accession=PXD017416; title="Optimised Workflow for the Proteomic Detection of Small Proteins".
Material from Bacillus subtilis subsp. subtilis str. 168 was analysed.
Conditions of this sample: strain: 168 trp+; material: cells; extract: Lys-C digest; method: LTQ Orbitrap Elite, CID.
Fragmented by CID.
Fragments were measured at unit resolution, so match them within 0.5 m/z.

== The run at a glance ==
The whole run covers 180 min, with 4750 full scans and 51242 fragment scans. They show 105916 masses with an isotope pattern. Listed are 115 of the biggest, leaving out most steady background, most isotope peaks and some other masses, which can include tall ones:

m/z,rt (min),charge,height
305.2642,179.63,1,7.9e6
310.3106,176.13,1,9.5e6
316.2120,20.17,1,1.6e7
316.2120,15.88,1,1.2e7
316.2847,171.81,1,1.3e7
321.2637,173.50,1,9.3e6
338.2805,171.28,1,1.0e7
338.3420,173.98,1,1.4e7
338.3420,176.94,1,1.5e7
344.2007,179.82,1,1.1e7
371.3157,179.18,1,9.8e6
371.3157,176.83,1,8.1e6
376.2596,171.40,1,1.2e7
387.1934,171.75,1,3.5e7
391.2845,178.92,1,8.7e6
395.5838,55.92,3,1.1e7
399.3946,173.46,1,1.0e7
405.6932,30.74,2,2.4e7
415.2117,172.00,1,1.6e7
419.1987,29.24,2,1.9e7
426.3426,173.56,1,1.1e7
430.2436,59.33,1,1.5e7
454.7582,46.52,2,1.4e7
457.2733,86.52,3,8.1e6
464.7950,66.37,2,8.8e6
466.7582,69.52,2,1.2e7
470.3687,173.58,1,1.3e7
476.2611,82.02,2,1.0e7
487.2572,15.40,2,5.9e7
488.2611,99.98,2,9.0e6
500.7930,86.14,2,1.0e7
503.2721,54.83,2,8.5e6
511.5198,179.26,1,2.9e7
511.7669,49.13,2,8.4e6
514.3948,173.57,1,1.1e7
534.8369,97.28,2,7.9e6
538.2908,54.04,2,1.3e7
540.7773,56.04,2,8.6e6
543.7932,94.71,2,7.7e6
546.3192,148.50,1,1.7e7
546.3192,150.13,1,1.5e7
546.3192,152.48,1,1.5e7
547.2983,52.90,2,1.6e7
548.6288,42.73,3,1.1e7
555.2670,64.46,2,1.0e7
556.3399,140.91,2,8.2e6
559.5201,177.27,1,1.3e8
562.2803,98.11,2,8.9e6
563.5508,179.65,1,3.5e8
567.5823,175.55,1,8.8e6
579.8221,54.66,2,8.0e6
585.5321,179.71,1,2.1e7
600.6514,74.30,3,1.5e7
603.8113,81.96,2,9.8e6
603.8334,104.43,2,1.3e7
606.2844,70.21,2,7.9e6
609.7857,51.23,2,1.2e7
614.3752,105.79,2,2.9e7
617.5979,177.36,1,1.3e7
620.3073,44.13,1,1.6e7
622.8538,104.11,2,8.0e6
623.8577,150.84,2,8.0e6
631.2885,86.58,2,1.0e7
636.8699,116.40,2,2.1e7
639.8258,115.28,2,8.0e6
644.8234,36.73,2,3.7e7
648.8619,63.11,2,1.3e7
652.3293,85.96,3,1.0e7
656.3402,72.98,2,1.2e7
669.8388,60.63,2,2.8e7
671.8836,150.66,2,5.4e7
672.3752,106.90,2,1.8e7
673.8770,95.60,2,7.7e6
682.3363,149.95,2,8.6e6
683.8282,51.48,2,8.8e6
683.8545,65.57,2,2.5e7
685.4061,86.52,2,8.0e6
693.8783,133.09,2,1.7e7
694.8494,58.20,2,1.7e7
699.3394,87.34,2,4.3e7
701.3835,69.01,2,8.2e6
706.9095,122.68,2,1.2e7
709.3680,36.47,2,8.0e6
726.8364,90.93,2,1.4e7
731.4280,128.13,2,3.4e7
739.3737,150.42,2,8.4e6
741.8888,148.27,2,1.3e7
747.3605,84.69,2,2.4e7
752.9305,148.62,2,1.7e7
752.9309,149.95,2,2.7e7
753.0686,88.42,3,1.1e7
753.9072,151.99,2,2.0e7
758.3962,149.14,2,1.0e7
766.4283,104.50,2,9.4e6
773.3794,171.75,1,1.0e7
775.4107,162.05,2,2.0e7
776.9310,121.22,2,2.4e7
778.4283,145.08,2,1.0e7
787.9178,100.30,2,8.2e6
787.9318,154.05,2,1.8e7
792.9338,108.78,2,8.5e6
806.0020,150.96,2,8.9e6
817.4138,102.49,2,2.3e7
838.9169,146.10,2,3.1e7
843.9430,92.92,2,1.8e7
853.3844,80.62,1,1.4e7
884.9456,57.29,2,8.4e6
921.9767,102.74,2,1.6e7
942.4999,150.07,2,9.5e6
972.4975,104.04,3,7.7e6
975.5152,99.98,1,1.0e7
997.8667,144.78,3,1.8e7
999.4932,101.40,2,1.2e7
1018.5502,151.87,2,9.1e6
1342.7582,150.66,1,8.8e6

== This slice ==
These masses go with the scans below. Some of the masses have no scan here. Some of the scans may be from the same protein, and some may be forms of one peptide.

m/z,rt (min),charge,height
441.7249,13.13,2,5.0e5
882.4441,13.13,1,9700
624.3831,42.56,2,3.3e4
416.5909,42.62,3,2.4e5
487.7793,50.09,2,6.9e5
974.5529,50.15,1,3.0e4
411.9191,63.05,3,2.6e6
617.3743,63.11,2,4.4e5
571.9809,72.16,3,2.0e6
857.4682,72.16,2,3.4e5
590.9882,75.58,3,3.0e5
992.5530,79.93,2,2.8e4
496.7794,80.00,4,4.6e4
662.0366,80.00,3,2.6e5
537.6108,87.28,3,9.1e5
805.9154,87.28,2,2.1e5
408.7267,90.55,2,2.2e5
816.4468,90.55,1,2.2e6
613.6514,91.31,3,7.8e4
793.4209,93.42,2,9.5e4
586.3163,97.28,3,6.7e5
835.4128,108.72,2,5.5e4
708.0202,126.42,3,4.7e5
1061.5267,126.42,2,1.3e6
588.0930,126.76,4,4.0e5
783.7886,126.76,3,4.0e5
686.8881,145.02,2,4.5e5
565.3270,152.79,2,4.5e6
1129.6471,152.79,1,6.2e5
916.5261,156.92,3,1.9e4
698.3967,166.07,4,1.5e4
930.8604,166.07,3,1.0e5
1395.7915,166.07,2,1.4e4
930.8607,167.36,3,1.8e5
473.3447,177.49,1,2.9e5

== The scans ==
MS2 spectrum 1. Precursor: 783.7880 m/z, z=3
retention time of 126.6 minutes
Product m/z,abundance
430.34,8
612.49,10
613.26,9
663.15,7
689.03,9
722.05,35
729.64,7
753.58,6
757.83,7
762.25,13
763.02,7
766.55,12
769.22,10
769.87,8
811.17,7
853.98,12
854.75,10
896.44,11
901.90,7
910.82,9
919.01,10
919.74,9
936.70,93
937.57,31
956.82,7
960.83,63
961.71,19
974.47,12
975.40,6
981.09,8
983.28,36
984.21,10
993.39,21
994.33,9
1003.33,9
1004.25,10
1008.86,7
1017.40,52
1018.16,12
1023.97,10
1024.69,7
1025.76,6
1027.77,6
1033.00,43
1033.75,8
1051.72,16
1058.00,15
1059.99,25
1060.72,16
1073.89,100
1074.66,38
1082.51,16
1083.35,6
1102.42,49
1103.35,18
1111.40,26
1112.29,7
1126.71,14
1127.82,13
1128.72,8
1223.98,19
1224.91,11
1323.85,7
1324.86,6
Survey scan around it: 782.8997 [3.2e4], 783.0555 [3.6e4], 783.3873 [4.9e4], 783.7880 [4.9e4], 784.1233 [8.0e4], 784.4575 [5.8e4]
Proposed peptide: GEVVEELRLTPVAARLGELLGK
Probability correct: 0.99
Assignments: {"y4": 430.34, "y7": 729.64, "y9": 956.82, "y10": 1027.77, "y12": 1223.98, "y13++": 663.15, "y16++": 853.98, "y17++": 919.01, "y18++": 983.28, "y19++": 1033.00, "y20++": 1082.51, "y20+++": 722.05, "b15++": 811.17, "b17++": 896.44, "b18++": 960.83, "b19++": 1017.40, "b20++": 1073.89, "b21++": 1102.42, "y19-H2O++": 1023.97, "b11++ or y12++": 612.49, "b10 or y11": 1126.71, "y12 isotope": 1224.91}

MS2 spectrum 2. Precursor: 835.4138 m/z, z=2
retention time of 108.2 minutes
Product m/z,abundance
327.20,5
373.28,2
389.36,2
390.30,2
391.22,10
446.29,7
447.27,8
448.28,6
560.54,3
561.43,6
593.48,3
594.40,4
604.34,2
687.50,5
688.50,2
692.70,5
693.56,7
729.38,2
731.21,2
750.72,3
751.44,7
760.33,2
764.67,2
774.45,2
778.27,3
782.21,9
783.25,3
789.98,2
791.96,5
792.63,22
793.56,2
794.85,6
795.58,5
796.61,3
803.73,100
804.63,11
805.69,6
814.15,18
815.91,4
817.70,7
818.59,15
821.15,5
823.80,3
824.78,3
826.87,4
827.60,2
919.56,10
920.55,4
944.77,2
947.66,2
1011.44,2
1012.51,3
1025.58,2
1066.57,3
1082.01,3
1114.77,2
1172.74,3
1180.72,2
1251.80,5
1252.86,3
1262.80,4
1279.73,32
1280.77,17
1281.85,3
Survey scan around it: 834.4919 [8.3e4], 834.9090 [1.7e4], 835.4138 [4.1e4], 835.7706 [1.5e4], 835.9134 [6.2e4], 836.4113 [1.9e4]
Proposed peptide: [Carbamyl]-VVFC[Carbamidomethyl]RVDFNVPM[Oxidation]K
Probability correct: 0.85
Assignments: {"y3": 391.22, "y5": 604.34, "y6": 751.44, "y9++": 561.43, "b3": 389.36, "b7": 919.56, "b8": 1066.57, "b9": 1180.72, "b10": 1279.73, "y3-H2O": 373.28, "b5-H2O": 687.50, "b7 isotope": 920.55, "b10 isotope": 1280.77}

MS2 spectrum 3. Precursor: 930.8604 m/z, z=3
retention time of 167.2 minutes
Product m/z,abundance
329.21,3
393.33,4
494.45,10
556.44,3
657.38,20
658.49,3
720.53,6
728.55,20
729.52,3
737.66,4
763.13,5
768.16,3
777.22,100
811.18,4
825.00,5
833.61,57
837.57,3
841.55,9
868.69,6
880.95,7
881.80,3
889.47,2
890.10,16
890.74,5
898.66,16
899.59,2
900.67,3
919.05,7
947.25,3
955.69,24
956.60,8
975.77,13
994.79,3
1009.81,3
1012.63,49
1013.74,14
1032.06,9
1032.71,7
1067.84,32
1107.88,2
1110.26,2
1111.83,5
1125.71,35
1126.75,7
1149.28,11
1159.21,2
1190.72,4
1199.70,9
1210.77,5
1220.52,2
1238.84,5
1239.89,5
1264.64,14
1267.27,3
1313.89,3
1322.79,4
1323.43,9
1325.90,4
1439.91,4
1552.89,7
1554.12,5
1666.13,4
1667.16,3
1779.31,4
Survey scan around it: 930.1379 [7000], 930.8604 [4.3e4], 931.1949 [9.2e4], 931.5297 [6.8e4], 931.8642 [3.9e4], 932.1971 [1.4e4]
Proposed peptide: [Carbamyl]-IGVIESLLDKVDNLIIGGGLAYTFVK
Probability correct: 0.35
Alternative assignments: IGVIESLLDK[Carbamyl]VDNLIIGGGLAYTFVK 0.05
Too few site-determining ions to place the modification firmly.
Assignments, assuming the first: {"y3": 393.33, "y4": 494.45, "y5": 657.38, "y6": 728.55, "y7": 841.55, "y8": 898.66, "y9": 955.69, "y10": 1012.63, "y11": 1125.71, "y12": 1238.84, "y23++": 1239.89, "b8": 868.69, "b10": 1111.83, "b10++": 556.44, "b11": 1210.77, "b12": 1325.90, "b13": 1439.91, "b13++": 720.53, "b14": 1552.89, "b14++": 777.22, "b15": 1666.13, "b15++": 833.61, "b16++": 890.10, "b18++": 947.25, "b19++": 975.77, "b20++": 1032.06, "b21++": 1067.84, "b22++": 1149.28, "b23++": 1199.70, "b25++": 1322.79, "y19-H2O++": 1009.81, "b14-H2O++": 768.16, "b23-H2O++": 1190.72, "b25-H2O++": 1313.89, "b24-H2O++ or b24-NH3++": 1264.64, "y5 isotope": 658.49, "y6 isotope": 729.52, "y8 isotope": 899.59, "y9 isotope": 956.60, "y10 isotope": 1013.74, "y11 isotope": 1126.75, "b15 isotope": 1667.16}

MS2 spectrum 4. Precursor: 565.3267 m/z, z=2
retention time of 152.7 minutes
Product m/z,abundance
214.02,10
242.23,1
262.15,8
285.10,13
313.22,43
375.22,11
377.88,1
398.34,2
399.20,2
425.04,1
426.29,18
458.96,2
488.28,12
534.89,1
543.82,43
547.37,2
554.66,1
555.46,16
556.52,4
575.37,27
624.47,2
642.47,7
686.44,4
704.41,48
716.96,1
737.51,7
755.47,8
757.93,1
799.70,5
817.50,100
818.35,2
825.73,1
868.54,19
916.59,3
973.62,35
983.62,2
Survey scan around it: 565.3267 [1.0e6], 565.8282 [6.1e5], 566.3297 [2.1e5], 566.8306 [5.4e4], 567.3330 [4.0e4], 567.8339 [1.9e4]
Proposed peptide: [Carbamyl]-IGVIESLLDK
Probability correct: 0.90
Assignments: {"y2": 262.15, "y3": 375.22, "y4": 488.28, "y5": 575.37, "y6": 704.41, "y7": 817.50, "y8": 916.59, "y9": 973.62, "b2": 214.02, "b3": 313.22, "b4": 426.29, "b5": 555.46, "b6": 642.47, "b7": 755.47, "b8": 868.54, "y6-H2O": 686.44, "b6-H2O": 624.47, "b7-H2O": 737.51, "a3": 285.10, "y7 isotope": 818.35}

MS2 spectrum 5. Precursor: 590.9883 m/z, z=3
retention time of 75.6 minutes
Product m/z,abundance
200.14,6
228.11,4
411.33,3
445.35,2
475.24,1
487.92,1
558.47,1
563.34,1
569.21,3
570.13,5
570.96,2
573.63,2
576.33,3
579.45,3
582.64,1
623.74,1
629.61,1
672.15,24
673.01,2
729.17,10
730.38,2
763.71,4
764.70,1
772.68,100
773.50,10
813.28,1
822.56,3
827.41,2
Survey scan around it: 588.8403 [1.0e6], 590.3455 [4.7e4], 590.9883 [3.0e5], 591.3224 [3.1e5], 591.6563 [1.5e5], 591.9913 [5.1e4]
Proposed peptide: [Carbamidomethyl]-AVSNPDRPFTAIIGGAK
Probability correct: 0.70
Assignments: {"y13++": 672.15, "y14++": 729.17, "y15++": 772.68, "b2": 228.11, "y15-H2O++": 763.71, "b4-H2O": 411.33}

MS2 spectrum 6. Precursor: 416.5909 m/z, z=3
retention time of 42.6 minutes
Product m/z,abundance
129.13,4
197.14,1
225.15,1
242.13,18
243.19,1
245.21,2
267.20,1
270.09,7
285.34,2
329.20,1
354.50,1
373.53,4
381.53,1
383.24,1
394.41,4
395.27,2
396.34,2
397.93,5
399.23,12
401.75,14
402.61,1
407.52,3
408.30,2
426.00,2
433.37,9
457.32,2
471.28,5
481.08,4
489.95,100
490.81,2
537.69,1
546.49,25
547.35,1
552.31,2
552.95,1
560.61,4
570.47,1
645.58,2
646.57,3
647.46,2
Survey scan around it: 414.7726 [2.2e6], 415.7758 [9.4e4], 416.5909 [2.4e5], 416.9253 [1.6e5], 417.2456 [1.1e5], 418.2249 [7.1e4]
Proposed peptide: [Carbamidomethyl]-VLLASHLGRPK
Probability correct: 0.85
Assignments: {"y4": 457.32, "y7++": 397.93, "y8++": 433.37, "y9++": 489.95, "y10++": 546.49, "b2": 270.09, "b7++": 396.34, "a2": 242.13}

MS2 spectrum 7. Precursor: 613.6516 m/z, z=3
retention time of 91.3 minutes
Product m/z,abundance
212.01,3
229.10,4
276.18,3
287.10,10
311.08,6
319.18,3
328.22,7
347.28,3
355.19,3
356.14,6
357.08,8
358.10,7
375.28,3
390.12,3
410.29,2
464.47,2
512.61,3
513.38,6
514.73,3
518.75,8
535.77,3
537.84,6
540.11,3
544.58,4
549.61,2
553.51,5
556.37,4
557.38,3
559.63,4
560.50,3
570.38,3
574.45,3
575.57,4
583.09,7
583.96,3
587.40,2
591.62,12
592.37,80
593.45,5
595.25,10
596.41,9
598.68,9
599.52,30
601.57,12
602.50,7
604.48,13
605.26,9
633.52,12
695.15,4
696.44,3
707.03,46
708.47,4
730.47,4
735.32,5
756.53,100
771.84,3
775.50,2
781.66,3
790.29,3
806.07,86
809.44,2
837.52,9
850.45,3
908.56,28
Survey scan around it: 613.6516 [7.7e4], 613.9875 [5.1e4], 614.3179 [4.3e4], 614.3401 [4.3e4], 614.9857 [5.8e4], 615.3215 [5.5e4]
Proposed peptide: [Carbamyl]-GKVVFC[Carbamidomethyl]RVDFNVPMK
Probability correct: 0.65
Alternative assignments: GK[Carbamyl]VVFC[Carbamidomethyl]RVDFNVPMK 0.20
Too few site-determining ions to place the modification firmly.
Assignments, assuming the first: {"y3": 375.28, "y6": 735.32, "y7": 850.45, "y10++": 633.52, "y11++": 707.03, "y12++": 756.53, "y13++": 806.07, "b2": 229.10, "b3": 328.22}

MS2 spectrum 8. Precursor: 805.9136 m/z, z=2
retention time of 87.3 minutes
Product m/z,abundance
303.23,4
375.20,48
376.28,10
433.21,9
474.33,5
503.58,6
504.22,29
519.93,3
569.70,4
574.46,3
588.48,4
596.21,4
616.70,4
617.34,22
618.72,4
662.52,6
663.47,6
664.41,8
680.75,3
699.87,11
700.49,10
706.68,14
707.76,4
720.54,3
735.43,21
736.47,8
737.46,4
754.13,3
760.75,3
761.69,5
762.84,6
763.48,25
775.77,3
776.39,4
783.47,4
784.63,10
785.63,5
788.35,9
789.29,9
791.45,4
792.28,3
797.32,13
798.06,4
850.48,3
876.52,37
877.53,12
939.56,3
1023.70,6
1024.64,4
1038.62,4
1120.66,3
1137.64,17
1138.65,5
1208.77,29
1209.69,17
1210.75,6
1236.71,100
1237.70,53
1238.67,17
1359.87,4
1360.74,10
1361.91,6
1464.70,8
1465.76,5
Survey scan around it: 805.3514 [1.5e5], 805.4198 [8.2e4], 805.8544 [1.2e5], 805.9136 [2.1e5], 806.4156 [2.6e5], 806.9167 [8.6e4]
Proposed peptide: VVFC[Carbamidomethyl]RVDFNVPMK
Probability correct: 0.99
Assignments: {"y3": 375.20, "y4": 474.33, "y5": 588.48, "y6": 735.43, "y7": 850.48, "b5": 662.52, "b7": 876.52, "b8": 1023.70, "b9": 1137.64, "b10": 1236.71, "b12": 1464.70, "b9-NH3": 1120.66, "a10": 1208.77, "y3 isotope": 376.28, "y6 isotope": 736.47, "b7 isotope": 877.53, "b8 isotope": 1024.64, "b9 isotope": 1138.65, "b10 isotope": 1237.70, "b12 isotope": 1465.76}

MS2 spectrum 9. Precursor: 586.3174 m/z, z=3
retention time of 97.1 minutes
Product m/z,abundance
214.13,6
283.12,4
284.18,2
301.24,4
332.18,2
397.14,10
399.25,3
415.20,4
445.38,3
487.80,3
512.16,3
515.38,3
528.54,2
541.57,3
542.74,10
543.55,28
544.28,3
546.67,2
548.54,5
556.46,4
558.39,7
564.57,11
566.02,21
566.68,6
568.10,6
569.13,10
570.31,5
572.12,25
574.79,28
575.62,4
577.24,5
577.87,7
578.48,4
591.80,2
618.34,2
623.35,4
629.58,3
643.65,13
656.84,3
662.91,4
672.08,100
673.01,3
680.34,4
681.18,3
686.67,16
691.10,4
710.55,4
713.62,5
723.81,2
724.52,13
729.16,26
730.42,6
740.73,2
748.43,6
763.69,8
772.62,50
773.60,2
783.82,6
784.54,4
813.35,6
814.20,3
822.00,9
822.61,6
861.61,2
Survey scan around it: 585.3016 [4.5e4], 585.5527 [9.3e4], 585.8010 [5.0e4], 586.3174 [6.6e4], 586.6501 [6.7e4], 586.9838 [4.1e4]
Proposed peptide: [Carbamyl]-AVSNPDRPFTAIIGGAK
Probability correct: 0.85
Assignments: {"y4": 332.18, "y5": 445.38, "y6": 558.39, "y8": 730.42, "y11++": 566.02, "y13++": 672.08, "y14++": 729.16, "y15++": 772.62, "y16++": 822.00, "b2": 214.13, "b3": 301.24, "b4": 415.20, "b5": 512.16, "b10++": 564.57, "b4-H2O": 397.14}

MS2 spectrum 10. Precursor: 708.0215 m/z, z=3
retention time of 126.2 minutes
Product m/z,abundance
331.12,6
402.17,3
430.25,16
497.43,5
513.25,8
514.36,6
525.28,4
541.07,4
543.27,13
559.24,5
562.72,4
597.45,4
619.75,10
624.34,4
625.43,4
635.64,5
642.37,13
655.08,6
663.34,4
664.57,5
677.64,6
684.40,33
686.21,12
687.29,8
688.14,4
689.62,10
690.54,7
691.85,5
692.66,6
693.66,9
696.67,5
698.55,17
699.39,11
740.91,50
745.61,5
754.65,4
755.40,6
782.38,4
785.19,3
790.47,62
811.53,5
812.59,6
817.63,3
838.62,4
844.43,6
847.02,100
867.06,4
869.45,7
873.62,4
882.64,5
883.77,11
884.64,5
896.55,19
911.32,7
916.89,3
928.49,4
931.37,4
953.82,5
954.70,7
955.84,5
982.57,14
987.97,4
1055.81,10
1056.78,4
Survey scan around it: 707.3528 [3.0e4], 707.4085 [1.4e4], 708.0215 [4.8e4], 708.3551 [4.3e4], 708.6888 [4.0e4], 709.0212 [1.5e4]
Proposed peptide: [Carbamyl]-DGDVLVLENVRFYPGEEK
Probability correct: 0.85
Assignments: {"y5": 559.24, "y7": 869.45, "y8++": 513.25, "y10++": 619.75, "y11++": 684.40, "y12++": 740.91, "y13++": 790.47, "y14++": 847.02, "y15++": 896.55, "y17++": 982.57, "b3": 331.12, "b4": 430.25, "b5": 543.27, "b6": 642.37, "b7": 755.40, "b5-H2O": 525.28, "b6-H2O": 624.34}

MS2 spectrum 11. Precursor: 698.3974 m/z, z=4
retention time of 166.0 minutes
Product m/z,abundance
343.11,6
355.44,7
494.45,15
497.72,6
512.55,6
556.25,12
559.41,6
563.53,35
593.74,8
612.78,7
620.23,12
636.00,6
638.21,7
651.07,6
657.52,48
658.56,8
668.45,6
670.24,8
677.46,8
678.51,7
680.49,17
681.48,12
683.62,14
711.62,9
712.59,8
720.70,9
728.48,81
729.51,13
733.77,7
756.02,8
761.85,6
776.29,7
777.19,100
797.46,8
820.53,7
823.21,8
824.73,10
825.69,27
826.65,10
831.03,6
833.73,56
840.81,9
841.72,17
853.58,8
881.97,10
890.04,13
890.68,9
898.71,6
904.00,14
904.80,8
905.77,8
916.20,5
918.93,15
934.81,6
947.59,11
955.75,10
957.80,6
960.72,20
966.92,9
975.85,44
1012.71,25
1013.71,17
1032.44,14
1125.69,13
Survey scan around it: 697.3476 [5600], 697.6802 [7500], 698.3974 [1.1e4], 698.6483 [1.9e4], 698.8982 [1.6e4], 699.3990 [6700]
Proposed peptide: IGVIESLLDK[Carbamyl]VDNLIIGGGLAYTFVK
Probability correct: 0.85
Assignments: {"y4": 494.45, "y5": 657.52, "y6": 728.48, "y7": 841.72, "y8": 898.71, "y9": 955.75, "y10": 1012.71, "y11": 1125.69, "y11++": 563.53, "y12++": 620.23, "y14++": 733.77, "y16++": 840.81, "b5": 512.55, "b8": 825.69, "b13++": 720.70, "b14++": 777.19, "b15++": 833.73, "b16++": 890.04, "b17++": 918.93, "b19++": 975.85, "b20++": 1032.44, "b19-H2O++": 966.92, "a4": 355.44, "y5 isotope": 658.56, "y6 isotope": 729.51, "b8 isotope": 826.65, "y10 isotope": 1013.71}

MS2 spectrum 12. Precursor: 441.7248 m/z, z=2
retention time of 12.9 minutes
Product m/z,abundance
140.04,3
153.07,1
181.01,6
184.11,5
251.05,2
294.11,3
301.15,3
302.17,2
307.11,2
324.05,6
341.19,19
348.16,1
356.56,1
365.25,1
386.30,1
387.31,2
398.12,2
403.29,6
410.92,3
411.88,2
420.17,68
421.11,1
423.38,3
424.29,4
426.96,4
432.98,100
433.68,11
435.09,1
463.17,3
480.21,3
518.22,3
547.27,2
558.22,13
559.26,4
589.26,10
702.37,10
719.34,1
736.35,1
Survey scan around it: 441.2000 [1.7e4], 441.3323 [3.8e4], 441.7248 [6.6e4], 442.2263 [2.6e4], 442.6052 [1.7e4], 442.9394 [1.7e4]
Proposed peptide: [Carbamyl]-HLADQGAK
Probability correct: 0.90
Assignments: {"y4": 403.29, "y5": 518.22, "y6": 589.26, "y7": 702.37, "b1": 181.01, "b2": 294.11, "b4": 480.21, "b7": 736.35, "b4-NH3": 463.17, "prec-H2O++": 432.98, "prec-NH3++": 433.68}

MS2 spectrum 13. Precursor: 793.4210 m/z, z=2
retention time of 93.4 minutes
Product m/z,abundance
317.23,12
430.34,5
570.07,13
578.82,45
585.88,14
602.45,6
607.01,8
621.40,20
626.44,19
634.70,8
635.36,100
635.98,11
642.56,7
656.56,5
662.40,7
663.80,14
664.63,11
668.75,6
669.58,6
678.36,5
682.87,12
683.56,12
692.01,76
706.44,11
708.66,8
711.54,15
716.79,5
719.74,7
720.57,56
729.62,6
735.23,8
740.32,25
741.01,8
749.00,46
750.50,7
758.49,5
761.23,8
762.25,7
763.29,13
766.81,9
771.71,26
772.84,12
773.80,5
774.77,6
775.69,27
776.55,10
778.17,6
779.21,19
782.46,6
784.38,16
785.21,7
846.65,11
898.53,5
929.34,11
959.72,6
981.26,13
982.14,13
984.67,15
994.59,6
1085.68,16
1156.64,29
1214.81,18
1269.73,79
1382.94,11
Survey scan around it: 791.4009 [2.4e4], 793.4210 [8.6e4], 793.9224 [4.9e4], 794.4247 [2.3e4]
Proposed peptide: AVSNPDRPFTAIIGGA
Probability correct: 0.99
Assignments: {"y4": 317.23, "y5": 430.34, "y7": 602.45, "y9": 846.65, "y12": 1214.81, "y14++": 708.66, "b7": 740.32, "b10": 1085.68, "b11": 1156.64, "b11++": 578.82, "b12": 1269.73, "b12++": 635.36, "b13": 1382.94, "b13++": 692.01, "b14++": 720.57, "b15++ or y15-H2O++": 749.00, "b9 or y10-H2O": 984.67, "prec-H2O++": 784.38}

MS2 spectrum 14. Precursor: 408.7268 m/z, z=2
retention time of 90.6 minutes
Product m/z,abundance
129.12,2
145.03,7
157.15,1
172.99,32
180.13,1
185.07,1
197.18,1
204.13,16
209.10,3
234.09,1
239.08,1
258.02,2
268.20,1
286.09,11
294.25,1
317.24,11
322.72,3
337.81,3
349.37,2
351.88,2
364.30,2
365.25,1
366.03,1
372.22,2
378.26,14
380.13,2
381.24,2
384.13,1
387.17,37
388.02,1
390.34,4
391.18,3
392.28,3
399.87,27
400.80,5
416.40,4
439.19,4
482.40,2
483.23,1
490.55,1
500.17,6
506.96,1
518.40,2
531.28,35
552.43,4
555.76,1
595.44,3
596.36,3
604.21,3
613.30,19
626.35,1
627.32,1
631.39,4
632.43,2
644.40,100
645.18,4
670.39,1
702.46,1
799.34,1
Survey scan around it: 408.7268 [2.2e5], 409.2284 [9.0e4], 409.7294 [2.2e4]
Proposed peptide: [Carbamyl]-ELDVLGK
Probability correct: 0.90
Assignments: {"y2": 204.13, "y3": 317.24, "y4": 416.40, "y5": 531.28, "y6": 644.40, "y6++": 322.72, "b1": 172.99, "b2": 286.09, "b4": 500.17, "b5": 613.30, "a1": 145.03, "prec-H2O++": 399.87}

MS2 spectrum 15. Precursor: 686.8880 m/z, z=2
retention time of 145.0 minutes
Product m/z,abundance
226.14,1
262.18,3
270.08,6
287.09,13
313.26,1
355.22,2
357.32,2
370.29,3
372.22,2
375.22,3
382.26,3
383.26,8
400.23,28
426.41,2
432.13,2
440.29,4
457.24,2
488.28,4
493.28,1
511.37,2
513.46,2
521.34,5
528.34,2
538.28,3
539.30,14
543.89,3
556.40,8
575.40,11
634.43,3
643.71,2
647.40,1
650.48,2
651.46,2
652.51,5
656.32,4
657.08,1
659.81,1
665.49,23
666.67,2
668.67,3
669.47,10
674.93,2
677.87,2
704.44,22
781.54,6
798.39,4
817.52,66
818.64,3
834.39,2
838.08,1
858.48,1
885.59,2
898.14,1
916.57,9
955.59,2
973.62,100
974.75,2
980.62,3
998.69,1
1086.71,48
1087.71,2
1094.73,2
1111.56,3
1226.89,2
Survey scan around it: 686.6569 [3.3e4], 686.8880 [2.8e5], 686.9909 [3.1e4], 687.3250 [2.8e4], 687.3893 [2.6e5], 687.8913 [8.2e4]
Against scan 4, this peptide measures about 243.12 Da heavier. Recurring here: scan 4's y2, y3, y4, y5, y6, y7, y8 and y9. Moved by the same mass: that scan's b2 to 457.24 (b4 here), b3 to 556.40 (b5 here), b4 to 669.47 (b6 here), b5 to 798.39 (b7 here), b6 to 885.59 (b8 here).
Proposed peptide: DK[Carbamyl]IGVIESLLDK
Probability correct: 0.85
Assignments: {"y2": 262.18, "y3": 375.22, "y4": 488.28, "y5": 575.40, "y6": 704.44, "y7": 817.52, "y8": 916.57, "y9": 973.62, "y10": 1086.71, "y10++": 543.89, "b2": 287.09, "b3": 400.23, "b4": 457.24, "b5": 556.40, "b6": 669.47, "b7": 798.39, "b8": 885.59, "b10": 1111.56, "b2-NH3": 270.08, "b3-H2O": 382.26, "b3-NH3": 383.26, "b4-NH3": 440.29, "b5-H2O": 538.28, "b5-NH3": 539.30, "b6-H2O": 651.46, "b6-NH3": 652.51, "b7-NH3": 781.54, "b9-H2O": 980.62, "b10-NH3": 1094.73, "a5": 528.34, "y7 isotope": 818.64, "y9 isotope": 974.75, "y10 isotope": 1087.71}

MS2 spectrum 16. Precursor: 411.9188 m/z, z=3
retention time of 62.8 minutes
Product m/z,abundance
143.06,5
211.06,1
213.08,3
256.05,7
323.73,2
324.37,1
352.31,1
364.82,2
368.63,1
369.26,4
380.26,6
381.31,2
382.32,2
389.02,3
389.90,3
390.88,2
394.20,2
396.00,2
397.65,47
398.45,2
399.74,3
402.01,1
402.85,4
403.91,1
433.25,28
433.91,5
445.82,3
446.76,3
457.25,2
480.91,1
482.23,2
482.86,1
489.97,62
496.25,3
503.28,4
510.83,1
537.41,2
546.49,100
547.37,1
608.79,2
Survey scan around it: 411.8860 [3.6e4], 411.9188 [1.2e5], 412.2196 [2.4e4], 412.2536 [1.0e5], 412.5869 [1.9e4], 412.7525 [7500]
Relative to scan 6, this peptide measures about 14.02 Da lighter. Shared peaks include scan 6's y7++, y8++, y9++ and y10++. Shifted by that mass: that scan's b2 to 256.05.
Proposed peptide: [Carbamyl]-VLLASHLGRPK
Probability correct: 0.80
Assignments: {"y7++": 397.65, "y8++": 433.25, "y9++": 489.97, "y10++": 546.49, "b1": 143.06, "b2": 256.05, "b3": 369.26}

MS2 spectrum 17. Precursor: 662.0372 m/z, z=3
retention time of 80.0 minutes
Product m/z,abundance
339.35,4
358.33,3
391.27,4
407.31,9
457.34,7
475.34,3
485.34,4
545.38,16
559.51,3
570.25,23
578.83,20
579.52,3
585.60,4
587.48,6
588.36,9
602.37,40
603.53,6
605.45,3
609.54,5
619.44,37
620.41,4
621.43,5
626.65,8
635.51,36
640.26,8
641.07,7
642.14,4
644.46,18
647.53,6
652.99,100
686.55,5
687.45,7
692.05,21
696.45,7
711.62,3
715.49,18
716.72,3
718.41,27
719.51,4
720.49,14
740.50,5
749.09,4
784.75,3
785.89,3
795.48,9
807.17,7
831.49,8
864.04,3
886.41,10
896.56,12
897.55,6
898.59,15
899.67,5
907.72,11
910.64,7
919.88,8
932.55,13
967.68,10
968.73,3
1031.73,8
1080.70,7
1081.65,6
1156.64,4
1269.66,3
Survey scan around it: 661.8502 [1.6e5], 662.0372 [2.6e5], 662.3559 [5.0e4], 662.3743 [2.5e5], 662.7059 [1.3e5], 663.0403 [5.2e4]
Against scan 13, the neutral mass is about 398.26 Da heavier. Shared peaks include scan 13's b7, b11, b11++, b12, b12++ and b14++. Moved by the same mass, divided by the ion's charge: scan 13's y4 to 715.49 (y7 here), y14++ to 907.72 (y17++ here).
Proposed peptide: AVSNPDRPFTAIIGGAK[Carbamyl]VK
Probability correct: 0.85
Assignments: {"y5": 545.38, "y6": 602.37, "y7": 715.49, "y15++": 807.17, "y16++": 864.04, "y17++": 907.72, "b7": 740.50, "b11": 1156.64, "b11++": 578.83, "b12": 1269.66, "b12++": 635.51, "b14++": 720.49, "b15++": 749.09, "y17-H2O++": 898.59, "b13++ or y13-H2O++": 692.05, "y6 isotope": 603.53}

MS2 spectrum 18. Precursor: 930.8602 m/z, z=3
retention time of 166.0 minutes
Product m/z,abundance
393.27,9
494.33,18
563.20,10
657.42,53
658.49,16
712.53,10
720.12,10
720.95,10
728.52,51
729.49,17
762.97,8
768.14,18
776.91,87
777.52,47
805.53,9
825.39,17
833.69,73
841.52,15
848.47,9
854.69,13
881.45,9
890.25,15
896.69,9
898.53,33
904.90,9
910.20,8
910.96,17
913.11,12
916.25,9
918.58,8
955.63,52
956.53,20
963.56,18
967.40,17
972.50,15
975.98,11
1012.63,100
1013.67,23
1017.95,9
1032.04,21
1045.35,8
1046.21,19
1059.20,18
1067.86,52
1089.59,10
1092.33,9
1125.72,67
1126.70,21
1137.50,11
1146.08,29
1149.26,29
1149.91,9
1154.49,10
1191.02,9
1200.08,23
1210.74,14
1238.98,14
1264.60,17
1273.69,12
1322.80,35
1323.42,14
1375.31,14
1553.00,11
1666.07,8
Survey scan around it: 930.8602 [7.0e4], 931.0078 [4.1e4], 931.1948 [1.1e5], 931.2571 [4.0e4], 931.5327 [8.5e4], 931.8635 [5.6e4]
Same neutral mass as scan 11, at another charge and at about the same time. Shared peaks include that scan's y4, y5, y6, y7, y8, y9, y10 and y11.
Proposed peptide: IGVIESLLDK[Carbamyl]VDNLIIGGGLAYTFVK
Probability correct: 0.90
Assignments: {"y3": 393.27, "y4": 494.33, "y5": 657.42, "y6": 728.52, "y7": 841.52, "y8": 898.53, "y9": 955.63, "y10": 1012.63, "y11": 1125.72, "b7": 712.53, "b11": 1210.74, "b14": 1553.00, "b14++": 776.91, "b15": 1666.07, "b15++": 833.69, "b16++": 890.25, "b17++": 918.58, "b19++": 975.98, "b21++": 1067.86, "b22++": 1149.26, "b23++": 1200.08, "b24++": 1273.69, "b25++": 1322.80, "b14-H2O++": 768.14, "y5 isotope": 658.49, "y6 isotope": 729.49, "y9 isotope": 956.53, "y10 isotope": 1013.67, "y11 isotope": 1126.70}

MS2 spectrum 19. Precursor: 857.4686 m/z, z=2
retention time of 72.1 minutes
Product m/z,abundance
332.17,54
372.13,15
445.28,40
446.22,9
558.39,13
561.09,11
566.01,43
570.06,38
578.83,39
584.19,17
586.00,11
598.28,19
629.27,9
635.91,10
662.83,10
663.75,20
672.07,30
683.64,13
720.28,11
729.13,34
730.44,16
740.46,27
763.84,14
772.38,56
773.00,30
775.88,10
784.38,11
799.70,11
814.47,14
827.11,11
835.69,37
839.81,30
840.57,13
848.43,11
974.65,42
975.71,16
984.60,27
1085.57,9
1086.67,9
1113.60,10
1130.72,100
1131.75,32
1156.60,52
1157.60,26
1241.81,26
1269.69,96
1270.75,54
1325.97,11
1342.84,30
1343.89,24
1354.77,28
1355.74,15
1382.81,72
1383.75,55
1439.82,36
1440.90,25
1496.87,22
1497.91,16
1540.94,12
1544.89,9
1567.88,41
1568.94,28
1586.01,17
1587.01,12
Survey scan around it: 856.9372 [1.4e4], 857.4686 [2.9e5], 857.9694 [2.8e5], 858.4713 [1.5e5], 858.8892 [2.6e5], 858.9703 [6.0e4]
Compared with scan 9, the neutral mass is about 43.01 Da lighter. Recurring here: scan 9's y4, y5, y6, y8, y11++, y13++, y14++ and y15++. Shifted by that mass: scan 9's b4 to 372.13.
Proposed peptide: AVSNPDRPFTAIIGGAK
Probability correct: 0.99
Assignments: {"y4": 332.17, "y5": 445.28, "y6": 558.39, "y8": 730.44, "y10": 974.65, "y11": 1130.72, "y11++": 566.01, "y13": 1342.84, "y13++": 672.07, "y14++": 729.13, "y15++": 772.38, "b4": 372.13, "b6": 584.19, "b7": 740.46, "b9": 984.60, "b10": 1085.57, "b11": 1156.60, "b11++": 578.83, "b12": 1269.69, "b13": 1382.81, "b14": 1439.82, "b15": 1496.87, "b16": 1567.88, "a13": 1354.77, "prec-H2O++": 848.43, "y5 isotope": 446.22, "y10 isotope": 975.71, "y11 isotope": 1131.75, "b11 isotope": 1157.60, "b12 isotope": 1270.75, "y13 isotope": 1343.89, "b13 isotope": 1383.75, "b14 isotope": 1440.90, "b15 isotope": 1497.91, "b16 isotope": 1568.94}

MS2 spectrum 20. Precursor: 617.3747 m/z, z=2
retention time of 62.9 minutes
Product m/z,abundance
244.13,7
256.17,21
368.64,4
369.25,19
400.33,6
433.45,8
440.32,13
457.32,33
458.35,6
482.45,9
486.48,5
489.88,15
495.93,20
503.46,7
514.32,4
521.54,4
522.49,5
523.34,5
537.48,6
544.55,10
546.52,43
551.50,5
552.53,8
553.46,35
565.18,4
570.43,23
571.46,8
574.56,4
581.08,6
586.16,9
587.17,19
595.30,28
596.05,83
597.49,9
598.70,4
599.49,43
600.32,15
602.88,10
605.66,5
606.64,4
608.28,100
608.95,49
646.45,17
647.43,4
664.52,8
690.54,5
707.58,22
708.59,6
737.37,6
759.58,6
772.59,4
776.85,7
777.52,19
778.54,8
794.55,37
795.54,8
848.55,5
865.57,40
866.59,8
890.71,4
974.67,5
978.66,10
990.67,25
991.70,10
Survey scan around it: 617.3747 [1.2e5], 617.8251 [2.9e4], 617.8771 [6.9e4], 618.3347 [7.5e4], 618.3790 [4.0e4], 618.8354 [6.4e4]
Compared with scan 6, this peptide measures about 14.02 Da lighter. Recurring here: scan 6's y4, y8++, y9++ and y10++. Moved by the same mass: scan 6's b2 to 256.17.
Proposed peptide: [Carbamyl]-VLLASHLGRPK
Probability correct: 0.90
Assignments: {"y2": 244.13, "y3": 400.33, "y4": 457.32, "y5": 570.43, "y6": 707.58, "y7": 794.55, "y8": 865.57, "y8++": 433.45, "y9": 978.66, "y9++": 489.88, "y10++": 546.52, "b2": 256.17, "b3": 369.25, "b4": 440.32, "b6": 664.52, "b7": 777.52, "b9": 990.67, "b9++": 495.93, "b10++": 544.55, "y6-NH3": 690.54, "y8-NH3": 848.55, "b6-H2O": 646.45, "b7-H2O": 759.58, "prec-H2O++": 608.28, "y4 isotope": 458.35, "y5 isotope": 571.46, "b6-H2O isotope": 647.43, "y6 isotope": 708.59, "b7 isotope": 778.54, "y7 isotope": 795.54, "y8 isotope": 866.59, "b9 isotope": 991.70}

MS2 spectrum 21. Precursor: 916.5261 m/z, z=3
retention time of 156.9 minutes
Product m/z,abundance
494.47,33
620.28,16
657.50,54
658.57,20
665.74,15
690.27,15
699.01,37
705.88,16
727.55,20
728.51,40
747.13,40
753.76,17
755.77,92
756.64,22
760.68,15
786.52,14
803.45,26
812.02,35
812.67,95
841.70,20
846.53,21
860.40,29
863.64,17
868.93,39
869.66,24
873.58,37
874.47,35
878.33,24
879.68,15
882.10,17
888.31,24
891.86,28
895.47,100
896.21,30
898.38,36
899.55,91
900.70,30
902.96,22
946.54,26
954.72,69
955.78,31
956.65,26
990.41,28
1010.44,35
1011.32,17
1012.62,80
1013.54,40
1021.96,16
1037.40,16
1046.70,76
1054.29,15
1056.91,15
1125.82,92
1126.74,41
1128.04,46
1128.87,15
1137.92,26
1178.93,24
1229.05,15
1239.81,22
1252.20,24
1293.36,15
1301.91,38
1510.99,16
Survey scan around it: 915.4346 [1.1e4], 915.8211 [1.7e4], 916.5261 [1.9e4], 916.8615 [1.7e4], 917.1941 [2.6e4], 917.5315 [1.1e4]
Against scan 18, the neutral mass is about 43.00 Da lighter. The peaks in common include that scan's y4, y5, y6, y7, y10 and y11. Shifted by that mass, divided by the ion's charge: that scan's b14++ to 755.77, b15++ to 812.02, b16++ to 868.93, b22++ to 1128.04.
Proposed peptide: IGVIESLLDKVDNLIIGGGLAYTFVK
Probability correct: 0.90
Assignments: {"y4": 494.47, "y5": 657.50, "y6": 728.51, "y7": 841.70, "y10": 1012.62, "y11": 1125.82, "y12++": 620.28, "y23++": 1239.81, "b13++": 699.01, "b14++": 755.77, "b15++": 812.02, "b16++": 868.93, "b22++": 1128.04, "b17-H2O++": 888.31, "b21-H2O++": 1037.40, "y5 isotope": 658.57, "y10 isotope": 1013.54, "y11 isotope": 1126.74}

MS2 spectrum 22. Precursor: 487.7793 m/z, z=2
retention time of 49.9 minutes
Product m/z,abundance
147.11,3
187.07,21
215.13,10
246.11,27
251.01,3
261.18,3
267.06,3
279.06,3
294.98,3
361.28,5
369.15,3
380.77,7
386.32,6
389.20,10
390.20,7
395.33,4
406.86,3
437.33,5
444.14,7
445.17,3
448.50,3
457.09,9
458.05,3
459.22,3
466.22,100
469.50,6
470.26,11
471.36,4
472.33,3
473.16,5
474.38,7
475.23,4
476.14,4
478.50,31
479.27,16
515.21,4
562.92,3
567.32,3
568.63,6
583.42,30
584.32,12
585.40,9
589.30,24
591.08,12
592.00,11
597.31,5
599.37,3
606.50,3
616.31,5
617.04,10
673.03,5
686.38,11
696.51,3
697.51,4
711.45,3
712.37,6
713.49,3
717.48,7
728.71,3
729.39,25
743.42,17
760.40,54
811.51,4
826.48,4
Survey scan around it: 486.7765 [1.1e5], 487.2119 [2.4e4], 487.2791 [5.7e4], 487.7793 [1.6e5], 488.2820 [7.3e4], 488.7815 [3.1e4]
Proposed peptide: TLK[Carbamyl]DIDVK
Probability correct: 0.90
Assignments: {"y1": 147.11, "y2": 246.11, "y3": 361.28, "y5": 589.30, "y6": 760.40, "b2": 215.13, "b3": 386.32, "b6": 729.39, "y6-NH3": 743.42, "b3-NH3": 369.15, "b5-NH3": 597.31, "b6-H2O": 711.45, "b6-NH3": 712.37, "b7-NH3": 811.51, "a2": 187.07, "prec-H2O++": 478.50, "b6-NH3 isotope": 713.49}

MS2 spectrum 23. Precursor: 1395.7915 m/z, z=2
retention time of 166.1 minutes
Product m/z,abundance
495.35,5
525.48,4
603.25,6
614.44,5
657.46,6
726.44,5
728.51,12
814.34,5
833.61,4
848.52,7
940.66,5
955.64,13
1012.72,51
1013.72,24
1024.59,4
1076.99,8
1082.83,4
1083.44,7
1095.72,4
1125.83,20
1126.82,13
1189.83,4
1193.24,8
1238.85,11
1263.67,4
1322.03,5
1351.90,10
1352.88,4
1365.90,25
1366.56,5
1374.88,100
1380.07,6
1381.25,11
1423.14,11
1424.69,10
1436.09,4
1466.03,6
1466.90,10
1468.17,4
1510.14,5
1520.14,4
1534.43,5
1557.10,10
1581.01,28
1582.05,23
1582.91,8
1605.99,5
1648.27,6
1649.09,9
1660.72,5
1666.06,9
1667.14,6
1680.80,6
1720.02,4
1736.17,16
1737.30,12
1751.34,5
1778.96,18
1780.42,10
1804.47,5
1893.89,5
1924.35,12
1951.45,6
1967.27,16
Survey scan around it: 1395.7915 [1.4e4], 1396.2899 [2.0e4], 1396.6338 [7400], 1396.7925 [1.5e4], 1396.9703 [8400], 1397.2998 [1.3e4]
Proposed peptide: IGVIESLLDK[Carbamyl]VDNLIIGGGLAYTFVK
Probability correct: 0.30
Alternative assignments: [Carbamyl]-IGVIESLLDKVDNLIIGGGLAYTFVK 0.10
Too few site-determining ions to place the modification firmly.
Assignments, assuming the first: {"y5": 657.46, "y6": 728.51, "y9": 955.64, "y10": 1012.72, "y11": 1125.83, "y12": 1238.85, "y13": 1351.90, "y14": 1466.03, "y15": 1581.01, "b9": 940.66, "b15": 1666.06, "b15++": 833.61, "b5-NH3": 495.35, "b15-NH3": 1649.09, "y10 isotope": 1013.72, "y11 isotope": 1126.82, "y13 isotope": 1352.88, "y15 isotope": 1582.05, "b15 isotope": 1667.14}

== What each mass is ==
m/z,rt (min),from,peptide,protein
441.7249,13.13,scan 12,[Carbamyl]-HLADQGAK,pgk
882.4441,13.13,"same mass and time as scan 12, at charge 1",[Carbamyl]-HLADQGAK,pgk
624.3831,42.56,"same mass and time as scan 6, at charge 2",[Carbamidomethyl]-VLLASHLGRPK,pgk
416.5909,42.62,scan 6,[Carbamidomethyl]-VLLASHLGRPK,pgk
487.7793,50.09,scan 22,TLK[Carbamyl]DIDVK,pgk
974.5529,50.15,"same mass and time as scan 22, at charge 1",TLK[Carbamyl]DIDVK,pgk
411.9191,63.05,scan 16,[Carbamyl]-VLLASHLGRPK (uncertain),"pgk, if the peptide is right"
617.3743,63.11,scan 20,[Carbamyl]-VLLASHLGRPK,pgk
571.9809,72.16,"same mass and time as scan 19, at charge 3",AVSNPDRPFTAIIGGAK,pgk
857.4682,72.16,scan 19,AVSNPDRPFTAIIGGAK,pgk
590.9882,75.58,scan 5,[Carbamidomethyl]-AVSNPDRPFTAIIGGAK (uncertain),"pgk, if the peptide is right"
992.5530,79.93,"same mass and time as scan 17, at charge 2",AVSNPDRPFTAIIGGAK[Carbamyl]VK,pgk
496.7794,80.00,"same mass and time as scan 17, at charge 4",AVSNPDRPFTAIIGGAK[Carbamyl]VK,pgk
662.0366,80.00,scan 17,AVSNPDRPFTAIIGGAK[Carbamyl]VK,pgk
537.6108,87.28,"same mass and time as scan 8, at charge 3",VVFC[Carbamidomethyl]RVDFNVPMK,pgk
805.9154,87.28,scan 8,VVFC[Carbamidomethyl]RVDFNVPMK,pgk
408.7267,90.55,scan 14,[Carbamyl]-ELDVLGK,pgk
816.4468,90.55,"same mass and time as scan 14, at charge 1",[Carbamyl]-ELDVLGK,pgk
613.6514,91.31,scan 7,[Carbamyl]-GKVVFC[Carbamidomethyl]RVDFNVPMK (site uncertain),pgk
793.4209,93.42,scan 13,AVSNPDRPFTAIIGGA,pgk
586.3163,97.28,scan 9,[Carbamyl]-AVSNPDRPFTAIIGGAK,pgk
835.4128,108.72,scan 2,[Carbamyl]-VVFC[Carbamidomethyl]RVDFNVPM[Oxidation]K,pgk
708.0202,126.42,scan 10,[Carbamyl]-DGDVLVLENVRFYPGEEK,pgk
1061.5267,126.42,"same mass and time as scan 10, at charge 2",[Carbamyl]-DGDVLVLENVRFYPGEEK,pgk
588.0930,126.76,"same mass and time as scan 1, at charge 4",GEVVEELRLTPVAARLGELLGK,pgk
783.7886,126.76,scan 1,GEVVEELRLTPVAARLGELLGK,pgk
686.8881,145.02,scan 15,DK[Carbamyl]IGVIESLLDK,pgk
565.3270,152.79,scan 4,[Carbamyl]-IGVIESLLDK,pgk
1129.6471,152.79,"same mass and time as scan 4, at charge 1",[Carbamyl]-IGVIESLLDK,pgk
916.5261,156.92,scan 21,IGVIESLLDKVDNLIIGGGLAYTFVK,pgk
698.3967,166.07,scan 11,IGVIESLLDK[Carbamyl]VDNLIIGGGLAYTFVK,pgk
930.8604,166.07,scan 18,IGVIESLLDK[Carbamyl]VDNLIIGGGLAYTFVK,pgk
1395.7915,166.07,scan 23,IGVIESLLDK[Carbamyl]VDNLIIGGGLAYTFVK (only a guess),"pgk, if the peptide is right"
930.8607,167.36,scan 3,[Carbamyl]-IGVIESLLDKVDNLIIGGGLAYTFVK (only a guess),"pgk, if the peptide is right"
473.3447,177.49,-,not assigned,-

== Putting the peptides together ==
- Scans 1, 2, 4, 6, 7, 8, 9, 10, 11, 12, 13, 14, 15, 17, 18, 19, 20, 21 and 22: 14 peptides of Phosphoglycerate kinase (pgk, P40924). These scans cover residues 5-27, 46-86, 108-125 and 174-227 of its 394 residues. Scans 3, 5, 16 and 23 may belong here too.